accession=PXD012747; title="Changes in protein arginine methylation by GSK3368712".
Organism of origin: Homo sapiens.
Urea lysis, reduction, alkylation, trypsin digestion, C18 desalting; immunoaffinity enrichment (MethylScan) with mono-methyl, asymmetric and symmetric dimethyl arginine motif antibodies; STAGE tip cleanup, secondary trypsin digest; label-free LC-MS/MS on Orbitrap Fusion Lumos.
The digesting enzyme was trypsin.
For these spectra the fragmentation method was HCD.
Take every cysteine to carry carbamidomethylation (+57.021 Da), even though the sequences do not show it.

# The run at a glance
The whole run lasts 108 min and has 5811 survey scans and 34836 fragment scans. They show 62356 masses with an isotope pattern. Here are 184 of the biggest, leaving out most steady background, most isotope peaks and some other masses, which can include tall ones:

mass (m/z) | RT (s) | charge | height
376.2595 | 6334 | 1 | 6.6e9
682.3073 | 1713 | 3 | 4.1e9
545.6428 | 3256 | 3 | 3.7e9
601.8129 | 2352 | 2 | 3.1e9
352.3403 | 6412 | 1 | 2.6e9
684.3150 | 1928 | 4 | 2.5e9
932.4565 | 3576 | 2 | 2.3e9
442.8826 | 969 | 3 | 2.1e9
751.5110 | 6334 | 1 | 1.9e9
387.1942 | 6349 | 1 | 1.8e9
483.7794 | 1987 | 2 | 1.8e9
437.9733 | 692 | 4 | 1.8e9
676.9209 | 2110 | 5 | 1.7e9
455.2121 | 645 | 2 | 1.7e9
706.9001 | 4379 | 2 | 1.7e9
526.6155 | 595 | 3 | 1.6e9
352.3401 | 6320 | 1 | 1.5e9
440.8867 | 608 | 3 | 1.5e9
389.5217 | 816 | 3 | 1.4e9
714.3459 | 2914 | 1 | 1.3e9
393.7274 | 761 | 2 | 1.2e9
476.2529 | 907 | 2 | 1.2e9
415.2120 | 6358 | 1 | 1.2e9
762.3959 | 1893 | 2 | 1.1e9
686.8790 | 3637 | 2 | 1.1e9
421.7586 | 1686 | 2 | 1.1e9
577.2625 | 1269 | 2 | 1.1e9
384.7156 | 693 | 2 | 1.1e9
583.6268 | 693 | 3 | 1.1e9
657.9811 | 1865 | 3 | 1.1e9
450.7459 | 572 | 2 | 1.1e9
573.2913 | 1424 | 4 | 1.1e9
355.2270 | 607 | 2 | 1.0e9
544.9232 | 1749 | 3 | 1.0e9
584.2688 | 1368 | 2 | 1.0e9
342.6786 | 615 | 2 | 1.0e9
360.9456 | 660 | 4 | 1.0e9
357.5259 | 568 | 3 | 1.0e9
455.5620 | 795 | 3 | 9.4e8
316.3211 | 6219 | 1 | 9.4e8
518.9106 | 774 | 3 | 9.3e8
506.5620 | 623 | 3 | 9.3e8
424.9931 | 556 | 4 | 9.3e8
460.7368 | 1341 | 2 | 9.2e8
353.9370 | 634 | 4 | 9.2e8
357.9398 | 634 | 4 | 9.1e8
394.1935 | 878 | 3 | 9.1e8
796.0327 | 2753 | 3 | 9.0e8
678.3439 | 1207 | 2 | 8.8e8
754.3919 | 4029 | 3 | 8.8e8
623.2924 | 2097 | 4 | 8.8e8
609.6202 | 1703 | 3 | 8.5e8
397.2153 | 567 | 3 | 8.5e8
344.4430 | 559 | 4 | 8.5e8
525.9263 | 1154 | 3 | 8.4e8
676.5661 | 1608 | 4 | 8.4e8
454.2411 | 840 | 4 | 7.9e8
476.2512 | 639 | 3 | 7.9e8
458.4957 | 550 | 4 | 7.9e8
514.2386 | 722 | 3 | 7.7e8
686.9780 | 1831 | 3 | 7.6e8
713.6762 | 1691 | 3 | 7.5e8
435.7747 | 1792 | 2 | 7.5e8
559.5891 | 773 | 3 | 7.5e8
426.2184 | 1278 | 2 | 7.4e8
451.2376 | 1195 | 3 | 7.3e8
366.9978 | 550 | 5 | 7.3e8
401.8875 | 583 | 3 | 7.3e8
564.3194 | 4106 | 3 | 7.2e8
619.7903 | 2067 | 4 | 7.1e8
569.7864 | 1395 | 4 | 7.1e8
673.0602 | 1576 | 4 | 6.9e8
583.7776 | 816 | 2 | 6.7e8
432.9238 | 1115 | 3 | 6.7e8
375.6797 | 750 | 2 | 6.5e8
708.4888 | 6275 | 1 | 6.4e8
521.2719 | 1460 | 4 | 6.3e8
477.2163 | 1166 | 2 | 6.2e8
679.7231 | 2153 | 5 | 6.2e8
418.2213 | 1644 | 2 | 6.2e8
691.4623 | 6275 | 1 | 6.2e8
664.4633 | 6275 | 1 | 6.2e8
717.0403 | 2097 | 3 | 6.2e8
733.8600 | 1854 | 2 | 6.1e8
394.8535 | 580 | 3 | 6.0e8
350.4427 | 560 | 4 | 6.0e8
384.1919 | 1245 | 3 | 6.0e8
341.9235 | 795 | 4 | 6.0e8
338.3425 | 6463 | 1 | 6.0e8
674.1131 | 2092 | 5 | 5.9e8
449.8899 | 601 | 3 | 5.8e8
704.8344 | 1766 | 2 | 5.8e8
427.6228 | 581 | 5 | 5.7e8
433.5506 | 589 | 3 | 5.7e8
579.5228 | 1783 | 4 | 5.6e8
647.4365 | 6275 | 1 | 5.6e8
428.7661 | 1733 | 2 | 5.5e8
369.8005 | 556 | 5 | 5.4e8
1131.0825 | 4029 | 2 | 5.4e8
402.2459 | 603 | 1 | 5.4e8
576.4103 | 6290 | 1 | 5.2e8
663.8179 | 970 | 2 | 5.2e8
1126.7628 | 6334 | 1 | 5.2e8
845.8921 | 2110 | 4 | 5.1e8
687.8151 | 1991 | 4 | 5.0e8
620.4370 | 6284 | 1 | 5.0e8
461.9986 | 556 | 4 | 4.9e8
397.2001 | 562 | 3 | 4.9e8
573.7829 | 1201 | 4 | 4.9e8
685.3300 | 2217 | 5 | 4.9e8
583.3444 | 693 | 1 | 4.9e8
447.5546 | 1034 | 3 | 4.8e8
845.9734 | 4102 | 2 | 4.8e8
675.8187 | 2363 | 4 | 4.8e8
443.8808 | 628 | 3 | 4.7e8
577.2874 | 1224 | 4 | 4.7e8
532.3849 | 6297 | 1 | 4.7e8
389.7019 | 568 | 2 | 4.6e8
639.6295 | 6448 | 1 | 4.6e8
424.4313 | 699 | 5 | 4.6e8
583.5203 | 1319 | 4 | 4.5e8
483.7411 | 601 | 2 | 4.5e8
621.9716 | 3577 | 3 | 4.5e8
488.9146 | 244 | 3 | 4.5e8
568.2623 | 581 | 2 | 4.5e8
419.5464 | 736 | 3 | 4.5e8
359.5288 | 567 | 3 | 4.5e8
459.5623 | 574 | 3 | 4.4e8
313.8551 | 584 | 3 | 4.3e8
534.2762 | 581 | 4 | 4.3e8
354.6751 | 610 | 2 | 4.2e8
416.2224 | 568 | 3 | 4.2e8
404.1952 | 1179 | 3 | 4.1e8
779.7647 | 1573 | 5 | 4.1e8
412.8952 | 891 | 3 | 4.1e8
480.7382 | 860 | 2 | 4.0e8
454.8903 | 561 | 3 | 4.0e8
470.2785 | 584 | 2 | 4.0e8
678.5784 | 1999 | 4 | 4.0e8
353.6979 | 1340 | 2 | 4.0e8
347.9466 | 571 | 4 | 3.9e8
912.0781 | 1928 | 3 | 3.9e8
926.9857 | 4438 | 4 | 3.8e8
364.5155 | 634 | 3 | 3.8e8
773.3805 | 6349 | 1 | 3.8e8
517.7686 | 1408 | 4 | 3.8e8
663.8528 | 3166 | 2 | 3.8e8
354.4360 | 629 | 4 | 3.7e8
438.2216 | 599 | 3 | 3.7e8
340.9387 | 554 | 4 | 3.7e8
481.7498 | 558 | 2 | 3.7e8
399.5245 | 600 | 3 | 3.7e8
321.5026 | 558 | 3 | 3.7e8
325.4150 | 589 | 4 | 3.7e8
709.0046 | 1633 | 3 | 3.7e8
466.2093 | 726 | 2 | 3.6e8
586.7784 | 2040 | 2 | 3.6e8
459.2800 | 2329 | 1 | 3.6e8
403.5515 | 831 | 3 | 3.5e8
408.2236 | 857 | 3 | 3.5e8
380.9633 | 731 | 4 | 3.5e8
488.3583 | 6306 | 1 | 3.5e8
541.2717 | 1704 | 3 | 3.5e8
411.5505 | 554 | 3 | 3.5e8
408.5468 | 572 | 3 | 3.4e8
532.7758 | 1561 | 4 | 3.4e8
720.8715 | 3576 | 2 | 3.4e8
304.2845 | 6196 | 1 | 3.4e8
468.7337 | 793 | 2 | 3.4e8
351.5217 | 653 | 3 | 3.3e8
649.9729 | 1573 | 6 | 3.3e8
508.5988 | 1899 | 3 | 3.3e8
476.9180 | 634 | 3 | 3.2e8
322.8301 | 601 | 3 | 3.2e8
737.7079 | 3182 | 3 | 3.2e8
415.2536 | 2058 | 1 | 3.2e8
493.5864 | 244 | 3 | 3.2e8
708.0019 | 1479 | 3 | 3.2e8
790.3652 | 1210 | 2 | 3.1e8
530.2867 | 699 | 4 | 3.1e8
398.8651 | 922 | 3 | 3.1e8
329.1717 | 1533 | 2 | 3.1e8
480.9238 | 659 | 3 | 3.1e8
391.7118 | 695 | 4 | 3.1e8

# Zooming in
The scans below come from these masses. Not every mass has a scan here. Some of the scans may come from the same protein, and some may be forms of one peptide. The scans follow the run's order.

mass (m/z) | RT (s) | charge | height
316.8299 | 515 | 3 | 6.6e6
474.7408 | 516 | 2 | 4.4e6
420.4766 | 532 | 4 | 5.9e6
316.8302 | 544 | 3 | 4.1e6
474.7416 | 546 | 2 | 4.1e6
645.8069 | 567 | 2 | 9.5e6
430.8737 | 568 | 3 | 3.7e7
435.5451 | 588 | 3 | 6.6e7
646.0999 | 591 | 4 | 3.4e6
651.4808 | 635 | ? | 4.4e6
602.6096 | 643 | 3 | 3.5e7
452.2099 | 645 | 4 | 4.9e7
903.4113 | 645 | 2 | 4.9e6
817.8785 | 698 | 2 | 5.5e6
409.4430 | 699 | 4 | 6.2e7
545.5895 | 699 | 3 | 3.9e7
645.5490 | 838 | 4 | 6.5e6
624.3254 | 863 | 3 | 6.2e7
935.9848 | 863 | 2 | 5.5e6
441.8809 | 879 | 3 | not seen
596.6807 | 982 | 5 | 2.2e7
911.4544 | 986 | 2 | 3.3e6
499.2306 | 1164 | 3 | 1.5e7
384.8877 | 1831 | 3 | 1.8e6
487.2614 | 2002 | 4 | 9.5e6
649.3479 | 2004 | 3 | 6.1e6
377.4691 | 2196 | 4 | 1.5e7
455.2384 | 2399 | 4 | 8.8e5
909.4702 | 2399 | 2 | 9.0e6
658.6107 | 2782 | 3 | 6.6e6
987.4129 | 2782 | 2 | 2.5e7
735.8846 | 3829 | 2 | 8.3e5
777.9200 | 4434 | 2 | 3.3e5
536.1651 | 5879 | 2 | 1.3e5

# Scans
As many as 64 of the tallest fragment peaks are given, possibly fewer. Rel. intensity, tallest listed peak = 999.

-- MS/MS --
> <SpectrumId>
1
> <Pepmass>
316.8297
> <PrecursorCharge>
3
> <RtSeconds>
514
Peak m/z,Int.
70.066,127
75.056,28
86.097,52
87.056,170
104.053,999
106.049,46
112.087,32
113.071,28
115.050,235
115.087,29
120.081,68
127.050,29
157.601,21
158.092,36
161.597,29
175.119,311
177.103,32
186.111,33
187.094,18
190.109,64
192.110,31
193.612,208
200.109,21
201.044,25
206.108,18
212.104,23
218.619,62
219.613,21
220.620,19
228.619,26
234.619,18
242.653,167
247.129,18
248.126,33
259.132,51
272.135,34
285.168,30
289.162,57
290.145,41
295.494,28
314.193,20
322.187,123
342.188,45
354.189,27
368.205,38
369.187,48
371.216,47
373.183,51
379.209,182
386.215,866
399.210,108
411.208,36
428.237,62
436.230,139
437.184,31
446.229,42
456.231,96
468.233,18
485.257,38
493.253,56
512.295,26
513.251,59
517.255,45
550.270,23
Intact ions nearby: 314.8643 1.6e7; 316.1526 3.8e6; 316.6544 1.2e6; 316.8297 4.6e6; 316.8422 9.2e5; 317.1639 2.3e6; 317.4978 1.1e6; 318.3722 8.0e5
Identified fragments:
- y1 +R, 175.119
- y2 +F, 322.187
- y2 2+, 161.597
- y3 +G, 379.209
- y3 2+, 190.109
- y4 +G, 436.230
- y4 2+, 218.619
- y5 +G, 493.253
- y5 2+, 247.129
- y6 +G, 550.270
- y10 2+, 446.229
- b2 +GG, 115.050
- b3 +R[+14.0157], 285.168
- b4 +G, 342.188
- b5 +G, 399.210
- b5 2+, 200.109
- b6 +G, 456.231
- b6 2+, 228.619
- b7 +G, 513.251
- y1-NH3, 158.092
- b6-H2O 2+, 219.613
- b7-H2O 2+, 248.126
- a2, 87.056
- a4, 314.193
- a5, 371.216
- a6, 428.237
- a7, 485.257
- immonium R-NH3, 112.087
- immonium F, 120.081
First choice: GGR[+14.0157]GGGGGGFR, 99%

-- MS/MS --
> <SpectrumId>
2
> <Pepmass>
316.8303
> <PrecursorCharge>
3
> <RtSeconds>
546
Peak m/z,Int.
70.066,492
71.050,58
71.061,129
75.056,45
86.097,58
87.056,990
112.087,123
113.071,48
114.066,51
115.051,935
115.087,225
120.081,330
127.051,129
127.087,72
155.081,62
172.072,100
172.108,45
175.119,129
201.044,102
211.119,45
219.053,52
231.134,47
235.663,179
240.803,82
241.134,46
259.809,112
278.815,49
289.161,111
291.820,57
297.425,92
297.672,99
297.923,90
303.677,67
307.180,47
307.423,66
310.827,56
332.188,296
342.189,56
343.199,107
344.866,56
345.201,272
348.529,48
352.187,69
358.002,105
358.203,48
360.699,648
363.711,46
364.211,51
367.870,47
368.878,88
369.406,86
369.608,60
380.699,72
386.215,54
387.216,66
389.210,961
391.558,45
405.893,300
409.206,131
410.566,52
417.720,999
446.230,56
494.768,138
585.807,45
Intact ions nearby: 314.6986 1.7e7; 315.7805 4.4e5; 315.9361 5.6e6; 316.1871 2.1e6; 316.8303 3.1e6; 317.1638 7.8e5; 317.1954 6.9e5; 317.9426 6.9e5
Identified fragments:
- y1 +R, 175.119
- y3 +GG, 289.161
- y5 2+ +FR[+14.0157], 303.677
- y6 2+ +G, 332.188
- y7 2+ +G, 360.699
- y8 2+ +G, 389.210
- y8 3+, 259.809
- y9 2+ +G, 417.720
- y9 3+, 278.815
- y10 2+ +G, 446.230
- b2 +GG, 115.051
- b3 +G, 172.072
- y7-NH3 2+, 352.187
- y8-NH3 2+, 380.699
- y9-NH3 2+, 409.206
- a2, 87.056
- prec-H2O 3+, 310.827
- immonium R-NH3, 112.087
- immonium F, 120.081
First choice: GGGGGGFR[+14.0157]GGR, 99%

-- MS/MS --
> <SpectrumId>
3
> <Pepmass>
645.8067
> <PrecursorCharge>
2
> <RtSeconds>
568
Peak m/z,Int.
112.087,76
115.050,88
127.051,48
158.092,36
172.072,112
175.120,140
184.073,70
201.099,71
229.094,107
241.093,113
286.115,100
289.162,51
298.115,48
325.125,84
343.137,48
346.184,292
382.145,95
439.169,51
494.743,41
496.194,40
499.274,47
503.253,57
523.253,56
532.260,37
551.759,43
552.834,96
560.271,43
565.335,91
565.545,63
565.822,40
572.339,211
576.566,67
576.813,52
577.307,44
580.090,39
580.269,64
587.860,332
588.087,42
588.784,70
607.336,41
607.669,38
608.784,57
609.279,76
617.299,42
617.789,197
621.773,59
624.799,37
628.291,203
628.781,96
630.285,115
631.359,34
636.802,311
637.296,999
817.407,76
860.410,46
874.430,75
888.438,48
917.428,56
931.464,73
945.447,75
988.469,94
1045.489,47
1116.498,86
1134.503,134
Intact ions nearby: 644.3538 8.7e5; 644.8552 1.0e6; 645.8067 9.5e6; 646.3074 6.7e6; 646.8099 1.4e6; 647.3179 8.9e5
Identified fragments:
- y1 +R, 175.120
- y3 +GG, 289.162
- y4 +G, 346.184
- y11 2+, 503.253
- y13 2+ +GG, 560.271
- y14 2+ +G, 588.784
- y15 2+ +G, 617.299
- b2 +GG, 115.050
- b3 +G, 172.072
- b4 +G, 229.094
- b5 +G, 286.115
- b6 +G, 343.137
- b15, 1116.498
- y1-NH3, 158.092
- y5-NH3, 499.274
- y8-NH3, 817.407
- y9-NH3, 874.430
- y11-NH3, 988.469
- y11-NH3 2+, 494.743
- y12-NH3, 1045.489
- y12-NH3 2+, 523.253
- y13-NH3 2+, 551.759
- y14-NH3 2+, 580.269
- y15-NH3 2+, 608.784
- b6-H2O, 325.125
- b7-H2O, 382.145
- b8-H2O, 439.169
- b9-H2O, 496.194
- a4, 201.099
- prec-H2O 2+, 636.802
- prec-NH3 2+, 637.296
- immonium R-NH3, 112.087
First choice: GGGGGGGGGNFR[+14.0157]GGGR, 99%

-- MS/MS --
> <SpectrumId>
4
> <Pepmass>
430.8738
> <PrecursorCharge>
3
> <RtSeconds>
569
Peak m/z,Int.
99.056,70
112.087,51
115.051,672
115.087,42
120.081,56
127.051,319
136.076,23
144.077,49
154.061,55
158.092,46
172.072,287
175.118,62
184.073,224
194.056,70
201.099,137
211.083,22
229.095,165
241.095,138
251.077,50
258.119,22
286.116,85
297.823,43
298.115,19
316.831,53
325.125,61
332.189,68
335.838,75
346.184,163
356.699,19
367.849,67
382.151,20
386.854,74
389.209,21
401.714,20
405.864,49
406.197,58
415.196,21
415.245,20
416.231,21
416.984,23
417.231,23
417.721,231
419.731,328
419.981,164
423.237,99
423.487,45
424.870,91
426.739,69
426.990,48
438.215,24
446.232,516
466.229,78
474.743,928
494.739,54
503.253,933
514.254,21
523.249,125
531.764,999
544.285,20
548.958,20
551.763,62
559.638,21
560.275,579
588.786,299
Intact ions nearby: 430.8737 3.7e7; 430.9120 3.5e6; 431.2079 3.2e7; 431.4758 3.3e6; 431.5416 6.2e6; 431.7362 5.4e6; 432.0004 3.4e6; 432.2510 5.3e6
Same neutral mass as scan 3, at another charge and at about the same time. The peaks in common include scan 3's b3, b4, b5, y1, y4, y11 2+, y13 2+ and y14 2+.
Identified fragments:
- y1 +R, 175.118
- y4 +GGG, 346.184
- y6 2+ +FR[+14.0157], 332.189
- y7 2+ +N, 389.209
- y8 2+ +G, 417.721
- y9 2+ +G, 446.232
- y10 2+ +G, 474.743
- y11 2+ +G, 503.253
- y12 2+ +G, 531.764
- y13 2+ +G, 560.275
- y14 2+ +G, 588.786
- b2 +GG, 115.051
- b3 +G, 172.072
- b4 +G, 229.095
- b5 +G, 286.116
- y1-NH3, 158.092
- y10-NH3 2+, 466.229
- y11-NH3 2+, 494.739
- y12-NH3 2+, 523.249
- y13-NH3 2+, 551.763
- b3-H2O, 154.061
- b4-H2O, 211.083
- b6-H2O, 325.125
- b7-H2O, 382.151
- a3, 144.077
- a4, 201.099
- a5, 258.119
- prec-H2O 3+, 424.870
- immonium R-NH3, 112.087
- immonium F, 120.081
First choice: GGGGGGGGGNFR[+14.0157]GGGR, 99%

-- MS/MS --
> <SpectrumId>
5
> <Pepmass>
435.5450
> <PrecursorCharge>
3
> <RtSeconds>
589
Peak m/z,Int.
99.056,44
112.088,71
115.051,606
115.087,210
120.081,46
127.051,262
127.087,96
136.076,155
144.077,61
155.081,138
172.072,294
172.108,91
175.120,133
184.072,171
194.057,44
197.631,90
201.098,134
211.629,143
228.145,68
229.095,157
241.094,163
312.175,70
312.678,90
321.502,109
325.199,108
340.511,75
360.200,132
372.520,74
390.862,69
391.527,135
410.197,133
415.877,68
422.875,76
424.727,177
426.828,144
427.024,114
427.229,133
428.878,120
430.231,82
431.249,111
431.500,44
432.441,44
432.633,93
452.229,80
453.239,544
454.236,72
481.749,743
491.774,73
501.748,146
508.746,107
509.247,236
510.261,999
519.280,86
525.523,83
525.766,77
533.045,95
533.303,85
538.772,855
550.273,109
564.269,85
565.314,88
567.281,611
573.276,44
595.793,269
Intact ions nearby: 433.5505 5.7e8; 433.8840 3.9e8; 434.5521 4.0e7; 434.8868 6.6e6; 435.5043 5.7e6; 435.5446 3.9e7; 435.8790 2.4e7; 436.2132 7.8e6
Compared with scan 4, the neutral mass is about 14.01 Da heavier. Shared peaks include scan 4's b2, b3, b4 and y1. Moved by the same mass, divided by the ion's charge: that scan's y8 2+ to 424.727, y9 2+ to 453.239, y10 2+ to 481.749, y11 2+ to 510.261, y12 2+ to 538.772.
Identified fragments:
- y1 +R, 175.120
- y8 2+, 424.727
- y9 2+ +G, 453.239
- y10 2+ +G, 481.749
- y11 2+ +G, 510.261
- y12 2+ +G, 538.772
- y13 2+ +G, 567.281
- y14 2+ +G, 595.793
- b2 +GG, 115.051
- b3 +G, 172.072
- b4 +G, 229.095
- y11-NH3 2+, 501.748
- a3, 144.077
- a4, 201.098
- immonium R-NH3, 112.088
- immonium F, 120.081
First choice: GGGGGGGGGNFR[+28.0313]GGGR, 80%

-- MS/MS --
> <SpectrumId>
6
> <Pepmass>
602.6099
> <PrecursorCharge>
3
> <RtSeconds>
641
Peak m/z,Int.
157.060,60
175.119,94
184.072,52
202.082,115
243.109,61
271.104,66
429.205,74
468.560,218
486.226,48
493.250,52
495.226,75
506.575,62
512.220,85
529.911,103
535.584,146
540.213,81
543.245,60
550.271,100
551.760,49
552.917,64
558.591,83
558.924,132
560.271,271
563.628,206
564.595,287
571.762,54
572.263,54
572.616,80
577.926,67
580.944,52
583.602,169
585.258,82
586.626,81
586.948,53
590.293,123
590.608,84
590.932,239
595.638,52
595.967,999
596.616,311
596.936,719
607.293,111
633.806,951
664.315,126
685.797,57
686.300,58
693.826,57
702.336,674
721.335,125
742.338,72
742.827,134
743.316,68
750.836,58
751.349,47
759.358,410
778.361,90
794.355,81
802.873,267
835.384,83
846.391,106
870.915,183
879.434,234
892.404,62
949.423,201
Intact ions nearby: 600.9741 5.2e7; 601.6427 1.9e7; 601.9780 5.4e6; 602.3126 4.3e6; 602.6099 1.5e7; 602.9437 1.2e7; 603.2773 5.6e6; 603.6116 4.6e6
Identified fragments:
- y1 +R, 175.119
- y4 +GNF, 493.250
- y5 +G, 550.271
- y6 +G, 607.293
- y7 +G, 664.315
- y8 +G, 721.335
- y9 +G, 778.361
- y10 +G, 835.384
- y11 +G, 892.404
- y12 +G, 949.423
- y13 2+ +R[+14.0157], 560.271
- y14 2+ +F, 633.806
- y15 2+ +H, 702.336
- y16 2+ +N, 759.358
- y17 2+ +S, 802.873
- y17 3+, 535.584
- y18 2+ +S, 846.391
- y18 3+, 564.595
- y19 3+ +G, 583.602
- b3 +GGS, 202.082
- b6 +SNH, 540.213
- b8 2+ +FR[+14.0157], 429.205
- b10 2+ +GG, 486.226
- b12 2+ +GG, 543.245
- b13 2+ +G, 571.762
- b17 2+, 685.797
- b18 2+ +N, 742.827
- y13-NH3 2+, 551.760
- y15-NH3 2+, 693.826
- y16-NH3 2+, 750.836
- y17-NH3 2+, 794.355
- b3-H2O, 184.072
- b4-H2O, 271.104
- a6, 512.220
- prec-H2O 3+, 596.616
- prec-NH3 3+, 596.936
- b13 2+ isotope, 572.263
- b17 2+ isotope, 686.300
First choice: GGSSNHFR[+14.0157]GGGGGGGGGNFR, 99%

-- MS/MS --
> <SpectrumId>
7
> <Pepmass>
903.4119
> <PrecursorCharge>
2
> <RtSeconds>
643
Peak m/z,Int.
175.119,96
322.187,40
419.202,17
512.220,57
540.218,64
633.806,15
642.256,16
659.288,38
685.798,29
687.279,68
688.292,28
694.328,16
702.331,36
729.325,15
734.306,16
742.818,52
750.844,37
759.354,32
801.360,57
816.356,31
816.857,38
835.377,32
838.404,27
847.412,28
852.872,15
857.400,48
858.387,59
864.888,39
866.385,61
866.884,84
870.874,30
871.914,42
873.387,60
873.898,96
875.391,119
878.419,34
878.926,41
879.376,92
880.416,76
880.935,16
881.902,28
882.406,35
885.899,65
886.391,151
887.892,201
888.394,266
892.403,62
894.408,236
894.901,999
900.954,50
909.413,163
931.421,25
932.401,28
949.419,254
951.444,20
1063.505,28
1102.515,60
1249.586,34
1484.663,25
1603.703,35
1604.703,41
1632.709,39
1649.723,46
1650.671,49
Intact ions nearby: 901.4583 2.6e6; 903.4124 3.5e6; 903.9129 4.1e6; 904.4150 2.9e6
The same neutral mass as scan 6, at another charge and at about the same time. Shared peaks include that scan's b18 2+, y1, y10, y11, y12, y14 2+, y15 2+ and y16 2+.
Identified fragments:
- y1 +R, 175.119
- y2 +F, 322.187
- y10, 835.377
- y11 +G, 892.403
- y12 +G, 949.419
- y14 2+ +FR[+14.0157], 633.806
- y15 2+ +H, 702.331
- y16 2+ +N, 759.354
- b6, 540.218
- b7 +F, 687.279
- b8 +R[+14.0157], 857.400
- b17 2+, 685.798
- b18 2+ +N, 742.818
- b19 2+ +F, 816.356
- y3-NH3, 419.202
- y12-NH3, 932.401
- y13-NH3, 1102.515
- y14-NH3, 1249.586
- y16-NH3 2+, 750.844
- y19-NH3 2+, 866.385
- b18-NH3 2+, 734.306
- a6, 512.220
- a7, 659.288
- prec-H2O 2+, 894.408
- prec-NH3 2+, 894.901
- b19 2+ isotope, 816.857
- y19-NH3 2+ isotope, 866.884
First choice: GGSSNHFR[+14.0157]GGGGGGGGGNFR, 99%

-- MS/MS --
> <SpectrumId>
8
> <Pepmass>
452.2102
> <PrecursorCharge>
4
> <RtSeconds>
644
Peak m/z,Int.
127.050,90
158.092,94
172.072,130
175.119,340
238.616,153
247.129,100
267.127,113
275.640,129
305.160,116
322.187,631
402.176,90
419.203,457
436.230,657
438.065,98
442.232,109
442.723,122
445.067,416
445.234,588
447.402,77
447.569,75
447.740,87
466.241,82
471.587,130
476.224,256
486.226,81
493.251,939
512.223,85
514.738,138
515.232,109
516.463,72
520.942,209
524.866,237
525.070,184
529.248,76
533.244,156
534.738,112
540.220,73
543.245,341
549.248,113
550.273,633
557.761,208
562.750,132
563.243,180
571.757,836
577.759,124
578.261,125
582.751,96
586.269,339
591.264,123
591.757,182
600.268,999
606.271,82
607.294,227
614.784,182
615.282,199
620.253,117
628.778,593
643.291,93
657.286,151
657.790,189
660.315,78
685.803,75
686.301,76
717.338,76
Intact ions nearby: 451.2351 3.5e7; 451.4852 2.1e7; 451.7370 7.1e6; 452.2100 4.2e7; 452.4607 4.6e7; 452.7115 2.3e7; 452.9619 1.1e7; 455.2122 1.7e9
The same neutral mass as scan 7, in a different charge state and at about the same time. Recurring here: that scan's b6, b17 2+, y1 and y2.
Identified fragments:
- y1 +R, 175.119
- y2 +F, 322.187
- y3 +N, 436.230
- y4 +G, 493.251
- y4 2+, 247.129
- y5 +G, 550.273
- y5 2+, 275.640
- y6 +G, 607.294
- b6, 540.220
- b10 2+, 486.226
- b11 2+ +G, 514.738
- b12 2+ +G, 543.245
- b13 2+ +G, 571.757
- b14 2+ +G, 600.268
- b15 2+ +G, 628.778
- b16 2+ +G, 657.286
- b17 2+ +G, 685.803
- y1-NH3, 158.092
- y2-NH3, 305.160
- y3-NH3, 419.203
- y4-NH3, 476.224
- y4-NH3 2+, 238.616
- y5-NH3, 533.244
- y5-NH3 2+, 267.127
- b12-NH3 2+, 534.738
- b13-H2O 2+, 562.750
- b13-NH3 2+, 563.243
- b14-H2O 2+, 591.264
- b14-NH3 2+, 591.757
- a6, 512.223
- int. GN, 172.072
- b16 2+ isotope, 657.790
- b17 2+ isotope, 686.301
First choice: GGSSNHFR[+14.0157]GGGGGGGGGNFR, 99%

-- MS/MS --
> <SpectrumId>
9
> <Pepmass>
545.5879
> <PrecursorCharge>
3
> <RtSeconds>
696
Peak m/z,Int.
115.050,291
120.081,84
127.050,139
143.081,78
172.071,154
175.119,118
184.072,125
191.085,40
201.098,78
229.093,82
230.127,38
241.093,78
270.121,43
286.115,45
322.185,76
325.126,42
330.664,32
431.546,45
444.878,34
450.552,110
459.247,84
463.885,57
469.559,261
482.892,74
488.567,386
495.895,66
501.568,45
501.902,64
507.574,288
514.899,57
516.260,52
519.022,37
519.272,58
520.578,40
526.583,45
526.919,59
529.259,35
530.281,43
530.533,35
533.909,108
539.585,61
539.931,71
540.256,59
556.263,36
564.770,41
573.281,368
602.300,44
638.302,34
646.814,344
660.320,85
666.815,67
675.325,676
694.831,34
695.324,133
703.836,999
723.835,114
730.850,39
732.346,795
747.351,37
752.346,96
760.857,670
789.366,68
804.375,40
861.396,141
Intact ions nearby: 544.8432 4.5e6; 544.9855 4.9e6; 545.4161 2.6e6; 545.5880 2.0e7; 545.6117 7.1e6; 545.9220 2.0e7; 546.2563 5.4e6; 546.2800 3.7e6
Identified fragments:
- y1 +R, 175.119
- y2 +F, 322.185
- y3 +H, 459.247
- y3 2+, 230.127
- y5 +SN, 660.320
- y5 2+, 330.664
- y6 +S, 747.351
- y7 +G, 804.375
- y8 +G, 861.396
- y9 2+ +R[+14.0157], 516.260
- y11 2+ +FN, 646.814
- y12 2+ +G, 675.325
- y13 2+ +G, 703.836
- y14 2+ +G, 732.346
- y14 3+, 488.567
- y15 2+ +G, 760.857
- y15 3+, 507.574
- y16 2+ +G, 789.366
- y16 3+, 526.583
- b2 +GG, 115.050
- b3 +G, 172.071
- b4 +G, 229.093
- b5 +G, 286.115
- y4-NH3, 556.263
- y10-NH3 2+, 564.770
- y11-NH3 2+, 638.302
- y12-NH3 2+, 666.815
- y13-H2O 2+, 694.831
- y13-NH3 2+, 695.324
- y14-NH3 2+, 723.835
- y15-NH3 2+, 752.346
- b6-H2O, 325.126
- a4, 201.098
- prec-H2O 3+, 539.585
- immonium F, 120.081
- y16 3+ isotope, 526.919
First choice: GGGGGGFNR[+14.0157]GGSSNHFR, 99%

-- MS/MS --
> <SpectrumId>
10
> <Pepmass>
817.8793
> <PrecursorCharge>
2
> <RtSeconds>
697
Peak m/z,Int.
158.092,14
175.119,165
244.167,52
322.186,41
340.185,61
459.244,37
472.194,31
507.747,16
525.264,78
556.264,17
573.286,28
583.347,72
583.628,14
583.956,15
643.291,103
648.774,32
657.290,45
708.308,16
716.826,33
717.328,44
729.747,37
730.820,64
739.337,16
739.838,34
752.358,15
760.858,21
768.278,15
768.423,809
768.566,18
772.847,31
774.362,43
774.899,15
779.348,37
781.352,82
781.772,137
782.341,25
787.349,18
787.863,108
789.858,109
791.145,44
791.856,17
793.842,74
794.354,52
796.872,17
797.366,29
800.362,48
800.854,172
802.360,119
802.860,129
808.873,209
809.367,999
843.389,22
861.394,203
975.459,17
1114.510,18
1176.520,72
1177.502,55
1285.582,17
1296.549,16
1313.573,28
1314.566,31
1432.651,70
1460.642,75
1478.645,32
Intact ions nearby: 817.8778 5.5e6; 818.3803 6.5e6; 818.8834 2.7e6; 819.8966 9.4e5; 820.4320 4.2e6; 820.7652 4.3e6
The same neutral mass as scan 9, at another charge and at about the same time. Recurring here: scan 9's y1, y2, y3, y8 and y15 2+.
Identified fragments:
- y1 +R, 175.119
- y2 +F, 322.186
- y3 +H, 459.244
- y4 +N, 573.286
- y8, 861.394
- y15 2+, 760.858
- b9, 774.362
- b14, 1176.520
- b15 +H, 1313.573
- b15 2+, 657.290
- b16 +F, 1460.642
- b16 2+, 730.820
- y1-NH3, 158.092
- y4-NH3, 556.264
- y5-NH3, 643.291
- y7-NH3, 787.349
- y8-H2O, 843.389
- y9-NH3 2+, 507.747
- b7-H2O, 472.194
- b15-NH3, 1296.549
- b15-NH3 2+, 648.774
- a15, 1285.582
- a16, 1432.651
- prec-H2O 2+, 808.873
- prec-NH3 2+, 809.367
- b15 isotope, 1314.566
First choice: GGGGGGFNR[+14.0157]GGSSNHFR, 90%

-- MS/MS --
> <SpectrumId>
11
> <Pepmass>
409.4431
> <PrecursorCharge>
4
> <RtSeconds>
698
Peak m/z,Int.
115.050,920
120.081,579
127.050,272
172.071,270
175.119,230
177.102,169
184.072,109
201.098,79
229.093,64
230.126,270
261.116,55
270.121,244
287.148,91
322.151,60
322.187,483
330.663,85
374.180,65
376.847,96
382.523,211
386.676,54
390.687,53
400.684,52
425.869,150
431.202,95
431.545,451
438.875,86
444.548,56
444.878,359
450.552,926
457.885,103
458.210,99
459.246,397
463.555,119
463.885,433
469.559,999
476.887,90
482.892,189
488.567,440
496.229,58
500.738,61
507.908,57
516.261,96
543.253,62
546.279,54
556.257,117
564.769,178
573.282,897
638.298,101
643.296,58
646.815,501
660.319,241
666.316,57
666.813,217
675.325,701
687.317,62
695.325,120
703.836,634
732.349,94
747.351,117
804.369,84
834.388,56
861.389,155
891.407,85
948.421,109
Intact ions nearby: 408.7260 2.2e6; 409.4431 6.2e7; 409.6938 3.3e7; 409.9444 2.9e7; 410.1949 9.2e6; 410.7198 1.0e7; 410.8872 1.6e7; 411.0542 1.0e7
Same neutral mass as scan 10, in a different charge state and at about the same time. Shared peaks include that scan's y1, y2, y3, y4 and y8.
Identified fragments:
- y1 +R, 175.119
- y2 +F, 322.187
- y3 +H, 459.246
- y3 2+, 230.126
- y4 +N, 573.282
- y4 2+, 287.148
- y5 +S, 660.319
- y5 2+, 330.663
- y6 +S, 747.351
- y6 2+, 374.180
- y7 +G, 804.369
- y8 +G, 861.389
- y8 2+, 431.202
- y9 2+ +R[+14.0157], 516.261
- y10 3+ +N, 382.523
- y11 2+ +F, 646.815
- y11 3+, 431.545
- y12 2+ +G, 675.325
- y12 3+, 450.552
- y13 2+ +G, 703.836
- y13 3+, 469.559
- y14 2+ +G, 732.349
- y14 3+, 488.567
- b2 +GG, 115.050
- b3 +G, 172.071
- b4 +G, 229.093
- y4-NH3, 556.257
- y5-NH3, 643.296
- y5-NH3 2+, 322.151
- y10-NH3 2+, 564.769
- y11-NH3 2+, 638.298
- y12-H2O 2+, 666.316
- y12-NH3 2+, 666.813
- y13-NH3 2+, 695.325
- a4, 201.098
- immonium F, 120.081
First choice: GGGGGGFNR[+14.0157]GGSSNHFR, 99%

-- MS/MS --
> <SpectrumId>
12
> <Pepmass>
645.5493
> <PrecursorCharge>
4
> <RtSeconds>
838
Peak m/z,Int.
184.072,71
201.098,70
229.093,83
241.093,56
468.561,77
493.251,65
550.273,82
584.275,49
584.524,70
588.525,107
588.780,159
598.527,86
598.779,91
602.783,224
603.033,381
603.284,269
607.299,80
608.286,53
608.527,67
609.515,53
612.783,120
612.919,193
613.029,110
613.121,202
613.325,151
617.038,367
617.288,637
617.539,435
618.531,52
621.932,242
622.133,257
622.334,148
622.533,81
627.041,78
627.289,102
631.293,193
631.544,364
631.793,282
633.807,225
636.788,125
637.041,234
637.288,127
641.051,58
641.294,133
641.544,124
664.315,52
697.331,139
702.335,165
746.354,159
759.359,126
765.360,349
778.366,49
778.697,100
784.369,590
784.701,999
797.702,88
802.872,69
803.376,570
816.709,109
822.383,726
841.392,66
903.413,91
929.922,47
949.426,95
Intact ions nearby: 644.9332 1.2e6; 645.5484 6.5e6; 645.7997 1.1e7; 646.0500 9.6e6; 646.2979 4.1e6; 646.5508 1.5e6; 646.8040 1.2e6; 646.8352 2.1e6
Against scan 8, this peptide measures about 773.36 Da heavier. The peaks in common include that scan's y4, y5 and y6. Moved by the same mass, divided by the ion's charge: that scan's b12 2+ to 929.922 (b21 2+ here), y4 2+ to 633.807 (y14 2+ here).
Identified fragments:
- y4, 493.251
- y5 +G, 550.273
- y6 +G, 607.299
- y7 +G, 664.315
- y9 +GG, 778.366
- y12 +GGG, 949.426
- y14 2+ +FR[+14.0157], 633.807
- y15 2+ +H, 702.335
- y15 3+, 468.561
- y16 2+ +N, 759.359
- y17 2+ +S, 802.872
- y20 2+ +GGS, 903.413
- y22 3+ +NR[+14.0157], 697.331
- y23 3+ +F, 746.354
- y24 3+ +G, 765.360
- y25 3+ +G, 784.369
- y26 3+ +G, 803.376
- y26 4+, 602.783
- y27 3+ +G, 822.383
- y27 4+, 617.038
- y28 3+ +G, 841.392
- y28 4+, 631.293
- b4, 229.093
- b21 2+, 929.922
- a4, 201.098
- prec-H2O 4+, 641.051
- prec-NH3 4+, 641.294
- y26 4+ isotope, 603.033
- y26 4+ 2nd isotope, 603.284
- y27 4+ isotope, 617.288
- y27 4+ 2nd isotope, 617.539
- y28 4+ isotope, 631.544
- y28 4+ 2nd isotope, 631.793
- prec-NH3 4+ isotope, 641.544
- y25 3+ isotope, 784.701
First choice: GGGGGGFNR[+14.0157]GGSSNHFR[+14.0157]GGGGGGGGGNFR, 80%

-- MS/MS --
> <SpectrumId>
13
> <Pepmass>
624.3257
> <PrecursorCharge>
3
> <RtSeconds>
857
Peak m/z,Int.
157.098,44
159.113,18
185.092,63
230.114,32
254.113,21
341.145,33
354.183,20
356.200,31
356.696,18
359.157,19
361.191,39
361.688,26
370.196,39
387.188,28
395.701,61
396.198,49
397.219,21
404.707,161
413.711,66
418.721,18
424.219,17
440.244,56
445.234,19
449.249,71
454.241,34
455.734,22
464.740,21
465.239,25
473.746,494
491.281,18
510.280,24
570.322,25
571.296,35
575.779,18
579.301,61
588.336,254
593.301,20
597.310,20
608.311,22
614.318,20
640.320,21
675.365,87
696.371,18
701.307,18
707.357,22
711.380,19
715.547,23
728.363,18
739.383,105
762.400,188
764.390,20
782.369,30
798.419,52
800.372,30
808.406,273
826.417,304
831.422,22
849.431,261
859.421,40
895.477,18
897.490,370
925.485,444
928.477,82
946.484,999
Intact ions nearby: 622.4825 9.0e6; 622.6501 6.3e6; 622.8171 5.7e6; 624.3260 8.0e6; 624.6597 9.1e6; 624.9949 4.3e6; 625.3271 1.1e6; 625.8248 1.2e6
Identified fragments:
- y5, 491.281
- y6 +P, 588.336
- y7 +S, 675.365
- y8 +S, 762.400
- y9 +S, 849.431
- y10 +P, 946.484
- y10 2+, 473.746
- b2 +TQ, 230.114
- b6, 571.296
- b8 +PA, 739.383
- b8 2+, 370.196
- b9 +S, 826.417
- b9 2+, 413.711
- b10 +V, 925.485
- y6-H2O, 570.322
- y9-H2O, 831.422
- y10-H2O, 928.477
- y10-H2O 2+, 464.740
- b8-H2O 2+, 361.191
- b9-H2O, 808.406
- b9-H2O 2+, 404.707
- b10-H2O 2+, 454.241
- a9, 798.419
- a10, 897.490
- int. PS-CO, 157.098
- int. PS, 185.092
- int. PSSS, 359.157
- y10-H2O 2+ isotope, 465.239
First choice: TQGR[+14.0157]GGPASVPSSSPGTSVK, 99%

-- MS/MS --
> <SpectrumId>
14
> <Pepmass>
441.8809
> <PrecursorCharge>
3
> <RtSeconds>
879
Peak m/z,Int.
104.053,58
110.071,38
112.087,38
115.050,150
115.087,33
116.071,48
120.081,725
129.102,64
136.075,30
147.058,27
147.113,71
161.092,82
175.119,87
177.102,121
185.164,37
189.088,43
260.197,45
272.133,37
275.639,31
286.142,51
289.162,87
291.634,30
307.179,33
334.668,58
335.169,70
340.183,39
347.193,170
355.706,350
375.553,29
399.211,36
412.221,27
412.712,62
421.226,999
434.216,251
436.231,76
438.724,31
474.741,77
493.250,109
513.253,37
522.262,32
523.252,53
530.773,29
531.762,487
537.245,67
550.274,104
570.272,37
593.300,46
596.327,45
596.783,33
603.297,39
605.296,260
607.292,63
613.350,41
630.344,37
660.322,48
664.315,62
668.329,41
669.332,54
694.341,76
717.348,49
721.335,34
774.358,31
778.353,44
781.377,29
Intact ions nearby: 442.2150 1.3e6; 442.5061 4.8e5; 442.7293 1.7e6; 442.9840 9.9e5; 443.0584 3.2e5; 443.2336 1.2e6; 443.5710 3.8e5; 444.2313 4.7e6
Identified fragments:
- y1 +R, 175.119
- y2 +N, 289.162
- y3 +F, 436.231
- y4 +G, 493.250
- y5 +G, 550.274
- y5 2+, 275.639
- y6 +G, 607.292
- y7 +G, 664.315
- y8 +G, 721.335
- y9 +G, 778.353
- y10 2+ +R[+14.0157], 474.741
- y11 2+ +N, 531.762
- y12 2+ +F, 605.296
- b2 +GG, 115.050
- b6, 603.297
- b7 +G, 660.322
- b8 +G, 717.348
- b9 +G, 774.358
- y2-NH3, 272.133
- y11-NH3 2+, 523.252
- y12-NH3 2+, 596.783
- int. NR[+14.0157]GG, 399.211
- immonium R-NH3, 112.087
- immonium F, 120.081
First choice: GGFNR[+14.0157]GGGGGGFNR, 99%

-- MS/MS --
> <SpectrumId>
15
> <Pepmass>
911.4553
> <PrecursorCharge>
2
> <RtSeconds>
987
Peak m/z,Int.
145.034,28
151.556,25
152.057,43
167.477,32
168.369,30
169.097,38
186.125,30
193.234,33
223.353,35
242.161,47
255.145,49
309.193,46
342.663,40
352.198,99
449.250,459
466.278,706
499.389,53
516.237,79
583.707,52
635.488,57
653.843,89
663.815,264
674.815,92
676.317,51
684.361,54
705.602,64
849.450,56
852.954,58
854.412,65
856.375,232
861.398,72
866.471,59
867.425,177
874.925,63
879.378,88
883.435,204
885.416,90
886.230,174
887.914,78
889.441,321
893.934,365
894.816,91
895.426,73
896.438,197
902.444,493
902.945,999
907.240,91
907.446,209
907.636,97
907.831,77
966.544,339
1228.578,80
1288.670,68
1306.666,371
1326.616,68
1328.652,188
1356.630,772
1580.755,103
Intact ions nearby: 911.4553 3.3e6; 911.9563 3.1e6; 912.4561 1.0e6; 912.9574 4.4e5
Identified fragments:
- y4, 466.278
- y9, 966.544
- y13, 1306.666
- y13 2+, 653.843
- y16 +GGC, 1580.755
- b2 +AR[+14.0157], 242.161
- b5 +GGC, 516.237
- b9, 856.375
- b13, 1228.578
- b14 +Q, 1356.630
- y2-NH3, 255.145
- y3-NH3, 352.198
- y4-NH3, 449.250
- y13-H2O, 1288.670
- y17-NH3 2+, 867.425
- prec-H2O 2+, 902.444
- prec-NH3 2+, 902.945
First choice: AR[+14.0157]GGCPGGEATLSQPPPR, 90%

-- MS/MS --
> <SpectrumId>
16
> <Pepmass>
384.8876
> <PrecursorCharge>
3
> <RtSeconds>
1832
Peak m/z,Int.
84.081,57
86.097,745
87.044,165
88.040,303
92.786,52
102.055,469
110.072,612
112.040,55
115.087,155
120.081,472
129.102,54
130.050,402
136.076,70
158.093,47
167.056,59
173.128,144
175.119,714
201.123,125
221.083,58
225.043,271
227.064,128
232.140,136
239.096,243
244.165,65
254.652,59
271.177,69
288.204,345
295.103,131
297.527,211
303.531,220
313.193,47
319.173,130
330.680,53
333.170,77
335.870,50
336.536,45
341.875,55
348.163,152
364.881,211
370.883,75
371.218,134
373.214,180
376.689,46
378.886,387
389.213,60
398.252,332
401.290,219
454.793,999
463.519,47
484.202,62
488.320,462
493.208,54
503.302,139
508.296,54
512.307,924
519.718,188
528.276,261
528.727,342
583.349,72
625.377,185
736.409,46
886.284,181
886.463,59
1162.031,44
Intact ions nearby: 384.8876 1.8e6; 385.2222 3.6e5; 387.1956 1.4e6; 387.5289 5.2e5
Identified fragments:
- y1 +R, 175.119
- y2 +L, 288.204
- y3 +L, 401.290
- y4 +S, 488.320
- y5 +H, 625.377
- y5 2+, 313.193
- y6 2+ +R[+14.0157], 398.252
- y7 2+ +I, 454.793
- y7 3+, 303.531
- y8 2+ +D, 512.307
- y8 3+, 341.875
- b1 +[+42.0106]-S, 130.050
- b4 +DIR[+14.0157], 528.276
- b5 2+ +H, 333.170
- b6 2+ +S, 376.689
- y1-NH3, 158.093
- y2-NH3, 271.177
- y8-H2O 2+, 503.302
- b2-H2O, 227.064
- a1, 102.055
- prec-H2O 3+, 378.886
- int. SL-CO, 173.128
- int. SL, 201.123
- int. IR[+14.0157]HS, 508.296
- immonium L/I, 86.097
- immonium D, 88.040
- immonium H, 110.072
First choice: [+42.0106]-SDIR[+14.0157]HSLLR, 99%

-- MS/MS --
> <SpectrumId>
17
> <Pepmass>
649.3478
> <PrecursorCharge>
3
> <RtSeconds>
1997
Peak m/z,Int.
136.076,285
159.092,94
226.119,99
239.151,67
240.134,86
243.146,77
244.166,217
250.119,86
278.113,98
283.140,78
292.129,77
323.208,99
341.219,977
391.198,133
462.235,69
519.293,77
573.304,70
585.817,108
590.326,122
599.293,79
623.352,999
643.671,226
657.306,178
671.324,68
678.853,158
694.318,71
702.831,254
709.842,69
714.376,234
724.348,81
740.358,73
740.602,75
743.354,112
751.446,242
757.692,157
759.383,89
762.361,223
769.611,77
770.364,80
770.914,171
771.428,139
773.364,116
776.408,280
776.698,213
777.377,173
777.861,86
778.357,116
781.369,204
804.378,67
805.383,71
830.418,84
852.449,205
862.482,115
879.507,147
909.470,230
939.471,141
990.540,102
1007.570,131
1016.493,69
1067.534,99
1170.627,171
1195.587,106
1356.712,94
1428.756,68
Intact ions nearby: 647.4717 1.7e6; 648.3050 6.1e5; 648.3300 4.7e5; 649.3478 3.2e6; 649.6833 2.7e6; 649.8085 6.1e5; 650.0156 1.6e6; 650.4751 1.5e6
Identified fragments:
- y2 +PK, 244.166
- y3 +P, 341.219
- y6 +PGQ, 623.352
- y7 +K, 751.446
- y8 +Q, 879.507
- y9 +Q, 1007.570
- y10 +Y, 1170.627
- y10 2+, 585.817
- y11 +W, 1356.712
- y11 2+, 678.853
- y12 2+ +A, 714.376
- y13 2+ +L, 770.914
- y14 2+ +Y, 852.449
- y15 2+ +N, 909.470
- b2 +KN, 243.146
- b4 +YL, 519.293
- b5 +A, 590.326
- b6 +W, 776.408
- b7 +Y, 939.471
- b8 +Q, 1067.534
- b9 +Q, 1195.587
- y3-H2O, 323.208
- y8-NH3, 862.482
- y9-NH3, 990.540
- b2-NH3, 226.119
- b5-NH3, 573.304
- b6-NH3, 759.383
- prec-NH3 3+, 643.671
- int. NY-CO, 250.119
- int. NY, 278.113
- int. PGQ, 283.140
- int. YQ, 292.129
- int. NYL, 391.198
- int. NYLA, 462.235
- immonium Y, 136.076
- immonium W, 159.092
First choice: KNYLAWYQQKPGQPPK, 99%

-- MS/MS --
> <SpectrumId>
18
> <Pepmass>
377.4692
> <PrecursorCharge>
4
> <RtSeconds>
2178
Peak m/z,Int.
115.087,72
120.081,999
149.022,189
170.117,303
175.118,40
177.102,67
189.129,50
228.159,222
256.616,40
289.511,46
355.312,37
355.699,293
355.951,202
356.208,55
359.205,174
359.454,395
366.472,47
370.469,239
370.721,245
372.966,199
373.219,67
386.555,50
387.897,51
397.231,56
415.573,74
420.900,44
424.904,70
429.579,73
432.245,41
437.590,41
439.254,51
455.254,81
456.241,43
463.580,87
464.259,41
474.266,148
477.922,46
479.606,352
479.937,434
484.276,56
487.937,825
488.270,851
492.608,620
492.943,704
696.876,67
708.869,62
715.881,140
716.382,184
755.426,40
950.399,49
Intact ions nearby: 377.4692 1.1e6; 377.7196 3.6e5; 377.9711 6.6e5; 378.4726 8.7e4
Identified fragments: none made
First choice: unidentified

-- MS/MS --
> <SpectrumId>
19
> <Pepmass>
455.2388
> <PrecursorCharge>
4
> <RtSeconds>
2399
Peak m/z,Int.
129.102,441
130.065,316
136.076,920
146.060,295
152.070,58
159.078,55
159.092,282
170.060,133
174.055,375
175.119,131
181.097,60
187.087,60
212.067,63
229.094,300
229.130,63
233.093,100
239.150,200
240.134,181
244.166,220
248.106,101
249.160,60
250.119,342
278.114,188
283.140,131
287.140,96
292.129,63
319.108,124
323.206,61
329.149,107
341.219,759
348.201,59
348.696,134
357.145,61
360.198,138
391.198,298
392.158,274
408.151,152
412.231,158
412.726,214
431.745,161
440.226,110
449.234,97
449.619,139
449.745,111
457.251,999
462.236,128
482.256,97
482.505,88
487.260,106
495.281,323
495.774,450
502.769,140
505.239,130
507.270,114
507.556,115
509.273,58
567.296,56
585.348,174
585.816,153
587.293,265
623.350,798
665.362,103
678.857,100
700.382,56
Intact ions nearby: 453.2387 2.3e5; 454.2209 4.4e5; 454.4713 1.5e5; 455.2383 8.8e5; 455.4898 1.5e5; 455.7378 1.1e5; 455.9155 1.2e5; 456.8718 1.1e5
Against scan 17, the neutral mass is about 128.10 Da lighter. The peaks in common include scan 17's y2, y3, y6, y10 2+ and y11 2+. Moved by the same mass: scan 17's b4 to 391.198 (b3 here), b5 to 462.236 (b4 here).
Identified fragments:
- y2 +PK, 244.166
- y3 +P, 341.219
- y6 +PGQ, 623.350
- y10 2+, 585.816
- y11 2+ +W, 678.857
- b2 +NY, 278.114
- b3 +L, 391.198
- b4 +A, 462.236
- y1-H2O, 129.102
- y3-H2O, 323.206
- y5-NH3, 509.273
- y8-NH3 2+, 431.745
- y9-NH3 2+, 495.774
- a2, 250.119
- int. PGQ, 283.140
- immonium Y, 136.076
- immonium W, 159.092
First choice: NYLAWYQQKPGQPPK, 99%

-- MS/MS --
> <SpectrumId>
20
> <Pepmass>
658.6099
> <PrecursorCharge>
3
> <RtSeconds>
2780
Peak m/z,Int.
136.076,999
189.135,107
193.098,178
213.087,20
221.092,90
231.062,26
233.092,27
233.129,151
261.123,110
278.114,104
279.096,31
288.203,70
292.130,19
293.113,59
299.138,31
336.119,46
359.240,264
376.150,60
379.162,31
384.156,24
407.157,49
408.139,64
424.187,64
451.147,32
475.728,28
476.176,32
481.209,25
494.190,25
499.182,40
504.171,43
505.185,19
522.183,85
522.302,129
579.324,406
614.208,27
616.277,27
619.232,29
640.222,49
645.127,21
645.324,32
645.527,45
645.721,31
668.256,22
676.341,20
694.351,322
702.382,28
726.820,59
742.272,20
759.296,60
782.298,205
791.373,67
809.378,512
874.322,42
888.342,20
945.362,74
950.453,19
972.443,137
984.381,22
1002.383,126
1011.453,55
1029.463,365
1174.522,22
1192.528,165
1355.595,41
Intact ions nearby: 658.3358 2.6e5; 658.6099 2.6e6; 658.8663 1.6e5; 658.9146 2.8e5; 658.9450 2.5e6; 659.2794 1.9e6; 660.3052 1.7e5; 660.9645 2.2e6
Identified fragments:
- y1 +R[+14.0157], 189.135
- y2 +V, 288.203
- y3 +A, 359.240
- y4 +Y, 522.302
- y5 +G, 579.324
- y6 +D, 694.351
- y7 +D, 809.378
- y8 +Y, 972.443
- y9 +G, 1029.463
- y10 +Y, 1192.528
- y11 +Y, 1355.595
- y12 2+ +P, 726.820
- b3 +GGY, 278.114
- b4 +E, 407.157
- b5 +D, 522.183
- b6 +P, 619.232
- b7 +Y, 782.298
- b8 +Y, 945.362
- b9 +G, 1002.383
- y6-H2O, 676.341
- y7-H2O, 791.373
- y9-H2O, 1011.453
- y10-H2O, 1174.522
- b5-H2O, 504.171
- b9-H2O, 984.381
- a4, 379.162
- a5, 494.190
- int. GY-CO, 193.098
- int. DP, 213.087
- int. GY, 221.092
- int. DD, 231.062
- int. PY-CO, 233.129
- int. PY, 261.123
- int. YD, 279.096
- int. GYA, 292.130
- int. YE, 293.113
- int. GYD, 336.119
- int. DPY, 376.150
- int. YYG, 384.156
- int. YED, 408.139
- int. PYY, 424.187
- int. GYDD, 451.147
- int. PYYG, 481.209
- int. YGYD, 499.182
- int. PYYGYD, 759.296
- immonium Y, 136.076
First choice: GGYEDPYYGYDDGYAVR[+14.0157], 99%

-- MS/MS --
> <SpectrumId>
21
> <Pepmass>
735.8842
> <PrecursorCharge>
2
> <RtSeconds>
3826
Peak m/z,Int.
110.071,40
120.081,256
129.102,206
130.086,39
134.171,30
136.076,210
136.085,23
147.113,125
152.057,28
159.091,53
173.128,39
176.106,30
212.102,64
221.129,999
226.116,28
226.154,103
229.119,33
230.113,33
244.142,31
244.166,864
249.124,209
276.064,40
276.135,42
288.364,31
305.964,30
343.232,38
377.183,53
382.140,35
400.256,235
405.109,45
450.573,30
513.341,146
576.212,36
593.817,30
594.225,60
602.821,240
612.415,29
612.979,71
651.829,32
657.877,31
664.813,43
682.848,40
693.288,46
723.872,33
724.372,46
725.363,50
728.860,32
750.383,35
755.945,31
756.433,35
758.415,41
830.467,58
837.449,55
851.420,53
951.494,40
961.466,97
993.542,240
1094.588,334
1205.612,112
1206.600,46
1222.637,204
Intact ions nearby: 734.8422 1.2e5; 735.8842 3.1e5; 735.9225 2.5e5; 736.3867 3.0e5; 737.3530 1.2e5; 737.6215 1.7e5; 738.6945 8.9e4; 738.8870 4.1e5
Identified fragments:
- y1 +K, 147.113
- y2 +P, 244.166
- y3 +V, 343.232
- y4 +G, 400.256
- y5 +L, 513.341
- y6 +V, 612.415
- y7 +W[+31.9898], 830.467
- y8 +Y, 993.542
- y9 +T, 1094.588
- y10 +Q, 1222.637
- b2 +TF, 249.124
- b3 +Q, 377.183
- y1-H2O, 129.102
- y1-NH3, 130.086
- y2-H2O, 226.154
- y10-NH3, 1205.612
- y10-H2O 2+, 602.821
- a2, 221.129
- int. QT-H2O, 212.102
- int. QT, 230.113
- int. FQ, 276.135
- int. YW[+31.9898], 382.140
- immonium F, 120.081
- immonium Y, 136.076
- immonium W, 159.091
First choice: TFQTYW[+31.9898]VLGVPK, 90%

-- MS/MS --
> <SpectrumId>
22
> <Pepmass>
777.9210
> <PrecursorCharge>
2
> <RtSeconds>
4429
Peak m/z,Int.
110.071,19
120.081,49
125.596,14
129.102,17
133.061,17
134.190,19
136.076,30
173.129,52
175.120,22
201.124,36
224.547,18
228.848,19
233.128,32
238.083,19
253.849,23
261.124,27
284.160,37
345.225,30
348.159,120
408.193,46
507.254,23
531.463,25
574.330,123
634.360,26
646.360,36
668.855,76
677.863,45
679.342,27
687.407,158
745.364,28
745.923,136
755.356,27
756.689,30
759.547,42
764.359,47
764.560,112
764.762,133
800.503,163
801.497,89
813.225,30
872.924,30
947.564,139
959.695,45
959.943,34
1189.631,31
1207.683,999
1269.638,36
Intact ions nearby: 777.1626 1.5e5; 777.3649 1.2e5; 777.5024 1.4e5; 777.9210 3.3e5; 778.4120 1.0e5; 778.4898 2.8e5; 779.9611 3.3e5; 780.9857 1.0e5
Identified fragments:
- y1 +R, 175.120
- y3 +AV, 345.225
- y5 +TQ, 574.330
- y6 +L, 687.407
- y7 +L, 800.503
- y8 +F, 947.564
- y10 +PY, 1207.683
- y11 2+ +M[+15.9949], 677.863
- b2 +SL, 201.124
- b3 +M[+15.9949], 348.159
- b6 +PYF, 755.356
- y11-H2O 2+, 668.855
- b3-CH4SO, 284.160
- a2, 173.129
- prec-CH4SO 2+, 745.923
- int. PY-CO, 233.128
- int. PY, 261.124
- int. PYF, 408.193
- int. PYFLL, 634.360
- immonium F, 120.081
- immonium Y, 136.076
First choice: SLM[+15.9949]PYFLLTQAVR, 99%

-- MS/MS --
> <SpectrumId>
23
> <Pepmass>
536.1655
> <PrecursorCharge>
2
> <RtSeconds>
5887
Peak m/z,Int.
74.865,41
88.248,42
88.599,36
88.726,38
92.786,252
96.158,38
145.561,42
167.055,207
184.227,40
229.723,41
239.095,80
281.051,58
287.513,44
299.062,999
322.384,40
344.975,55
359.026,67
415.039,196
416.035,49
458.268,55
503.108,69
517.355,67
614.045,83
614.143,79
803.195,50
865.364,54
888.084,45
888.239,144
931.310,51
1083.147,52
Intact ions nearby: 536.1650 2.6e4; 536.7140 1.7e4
Identified fragments: none made
First choice: unassigned

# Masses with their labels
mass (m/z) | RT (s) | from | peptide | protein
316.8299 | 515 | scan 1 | GGR[+14.0157]GGGGGGFR | GAR1
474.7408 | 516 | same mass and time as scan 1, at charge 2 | GGR[+14.0157]GGGGGGFR | GAR1
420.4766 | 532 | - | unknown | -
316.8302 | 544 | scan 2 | GGGGGGFR[+14.0157]GGR | GAR1
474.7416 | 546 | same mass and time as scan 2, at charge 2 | GGGGGGFR[+14.0157]GGR | GAR1
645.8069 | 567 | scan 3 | GGGGGGGGGNFR[+14.0157]GGGR | GAR1
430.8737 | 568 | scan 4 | GGGGGGGGGNFR[+14.0157]GGGR | GAR1
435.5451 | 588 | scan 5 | GGGGGGGGGNFR[+28.0313]GGGR (uncertain) | GAR1, if the peptide is right
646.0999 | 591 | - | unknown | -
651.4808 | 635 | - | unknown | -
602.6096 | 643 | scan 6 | GGSSNHFR[+14.0157]GGGGGGGGGNFR | GAR1
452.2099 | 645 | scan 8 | GGSSNHFR[+14.0157]GGGGGGGGGNFR | GAR1
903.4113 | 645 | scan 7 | GGSSNHFR[+14.0157]GGGGGGGGGNFR | GAR1
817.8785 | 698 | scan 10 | GGGGGGFNR[+14.0157]GGSSNHFR | GAR1
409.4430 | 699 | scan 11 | GGGGGGFNR[+14.0157]GGSSNHFR | GAR1
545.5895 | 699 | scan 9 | GGGGGGFNR[+14.0157]GGSSNHFR | GAR1
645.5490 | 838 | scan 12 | GGGGGGFNR[+14.0157]GGSSNHFR[+14.0157]GGGGGGGGGNFR (uncertain) | GAR1, if the peptide is right
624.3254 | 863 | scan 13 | TQGR[+14.0157]GGPASVPSSSPGTSVK | DYNC1LI2
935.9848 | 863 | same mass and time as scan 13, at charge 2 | TQGR[+14.0157]GGPASVPSSSPGTSVK | DYNC1LI2
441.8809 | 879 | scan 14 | GGFNR[+14.0157]GGGGGGFNR | GAR1
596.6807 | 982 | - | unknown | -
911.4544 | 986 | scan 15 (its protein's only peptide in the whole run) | AR[+14.0157]GGCPGGEATLSQPPPR | BTF3 (rests on one peptide)
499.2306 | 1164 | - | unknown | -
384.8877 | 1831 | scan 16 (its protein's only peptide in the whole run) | [+42.0106]-SDIR[+14.0157]HSLLR | INTS15 (rests on one peptide)
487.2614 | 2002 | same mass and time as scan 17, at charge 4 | KNYLAWYQQKPGQPPK | IGKV4-1
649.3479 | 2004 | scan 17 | KNYLAWYQQKPGQPPK | IGKV4-1
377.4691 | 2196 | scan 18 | unknown | -
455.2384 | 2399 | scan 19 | NYLAWYQQKPGQPPK | IGKV4-1
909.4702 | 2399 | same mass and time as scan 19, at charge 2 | NYLAWYQQKPGQPPK | IGKV4-1
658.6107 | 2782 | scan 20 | GGYEDPYYGYDDGYAVR[+14.0157] | HNRNPR
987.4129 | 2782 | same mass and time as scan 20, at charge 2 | GGYEDPYYGYDDGYAVR[+14.0157] | HNRNPR
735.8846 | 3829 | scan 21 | TFQTYW[+31.9898]VLGVPK | PLD4
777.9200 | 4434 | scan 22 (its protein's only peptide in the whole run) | SLM[+15.9949]PYFLLTQAVR | PSMD3 (rests on one peptide)
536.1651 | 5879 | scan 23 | unknown | -

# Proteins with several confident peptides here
- Scans 1, 2, 3, 4, 6, 7, 8, 9, 10, 11 and 14: 6 peptides of H/ACA ribonucleoprotein complex subunit 1 (GAR1, Q9NY12). These scans cover residues 9-46 and 195-208 of its 217 residues. Scans 5 and 12 may belong here too.
- Scans 17 and 19: 2 peptides of Immunoglobulin kappa variable 4-1 (IGKV4-1, P06312). These scans cover residues 56-71 of its 121 residues.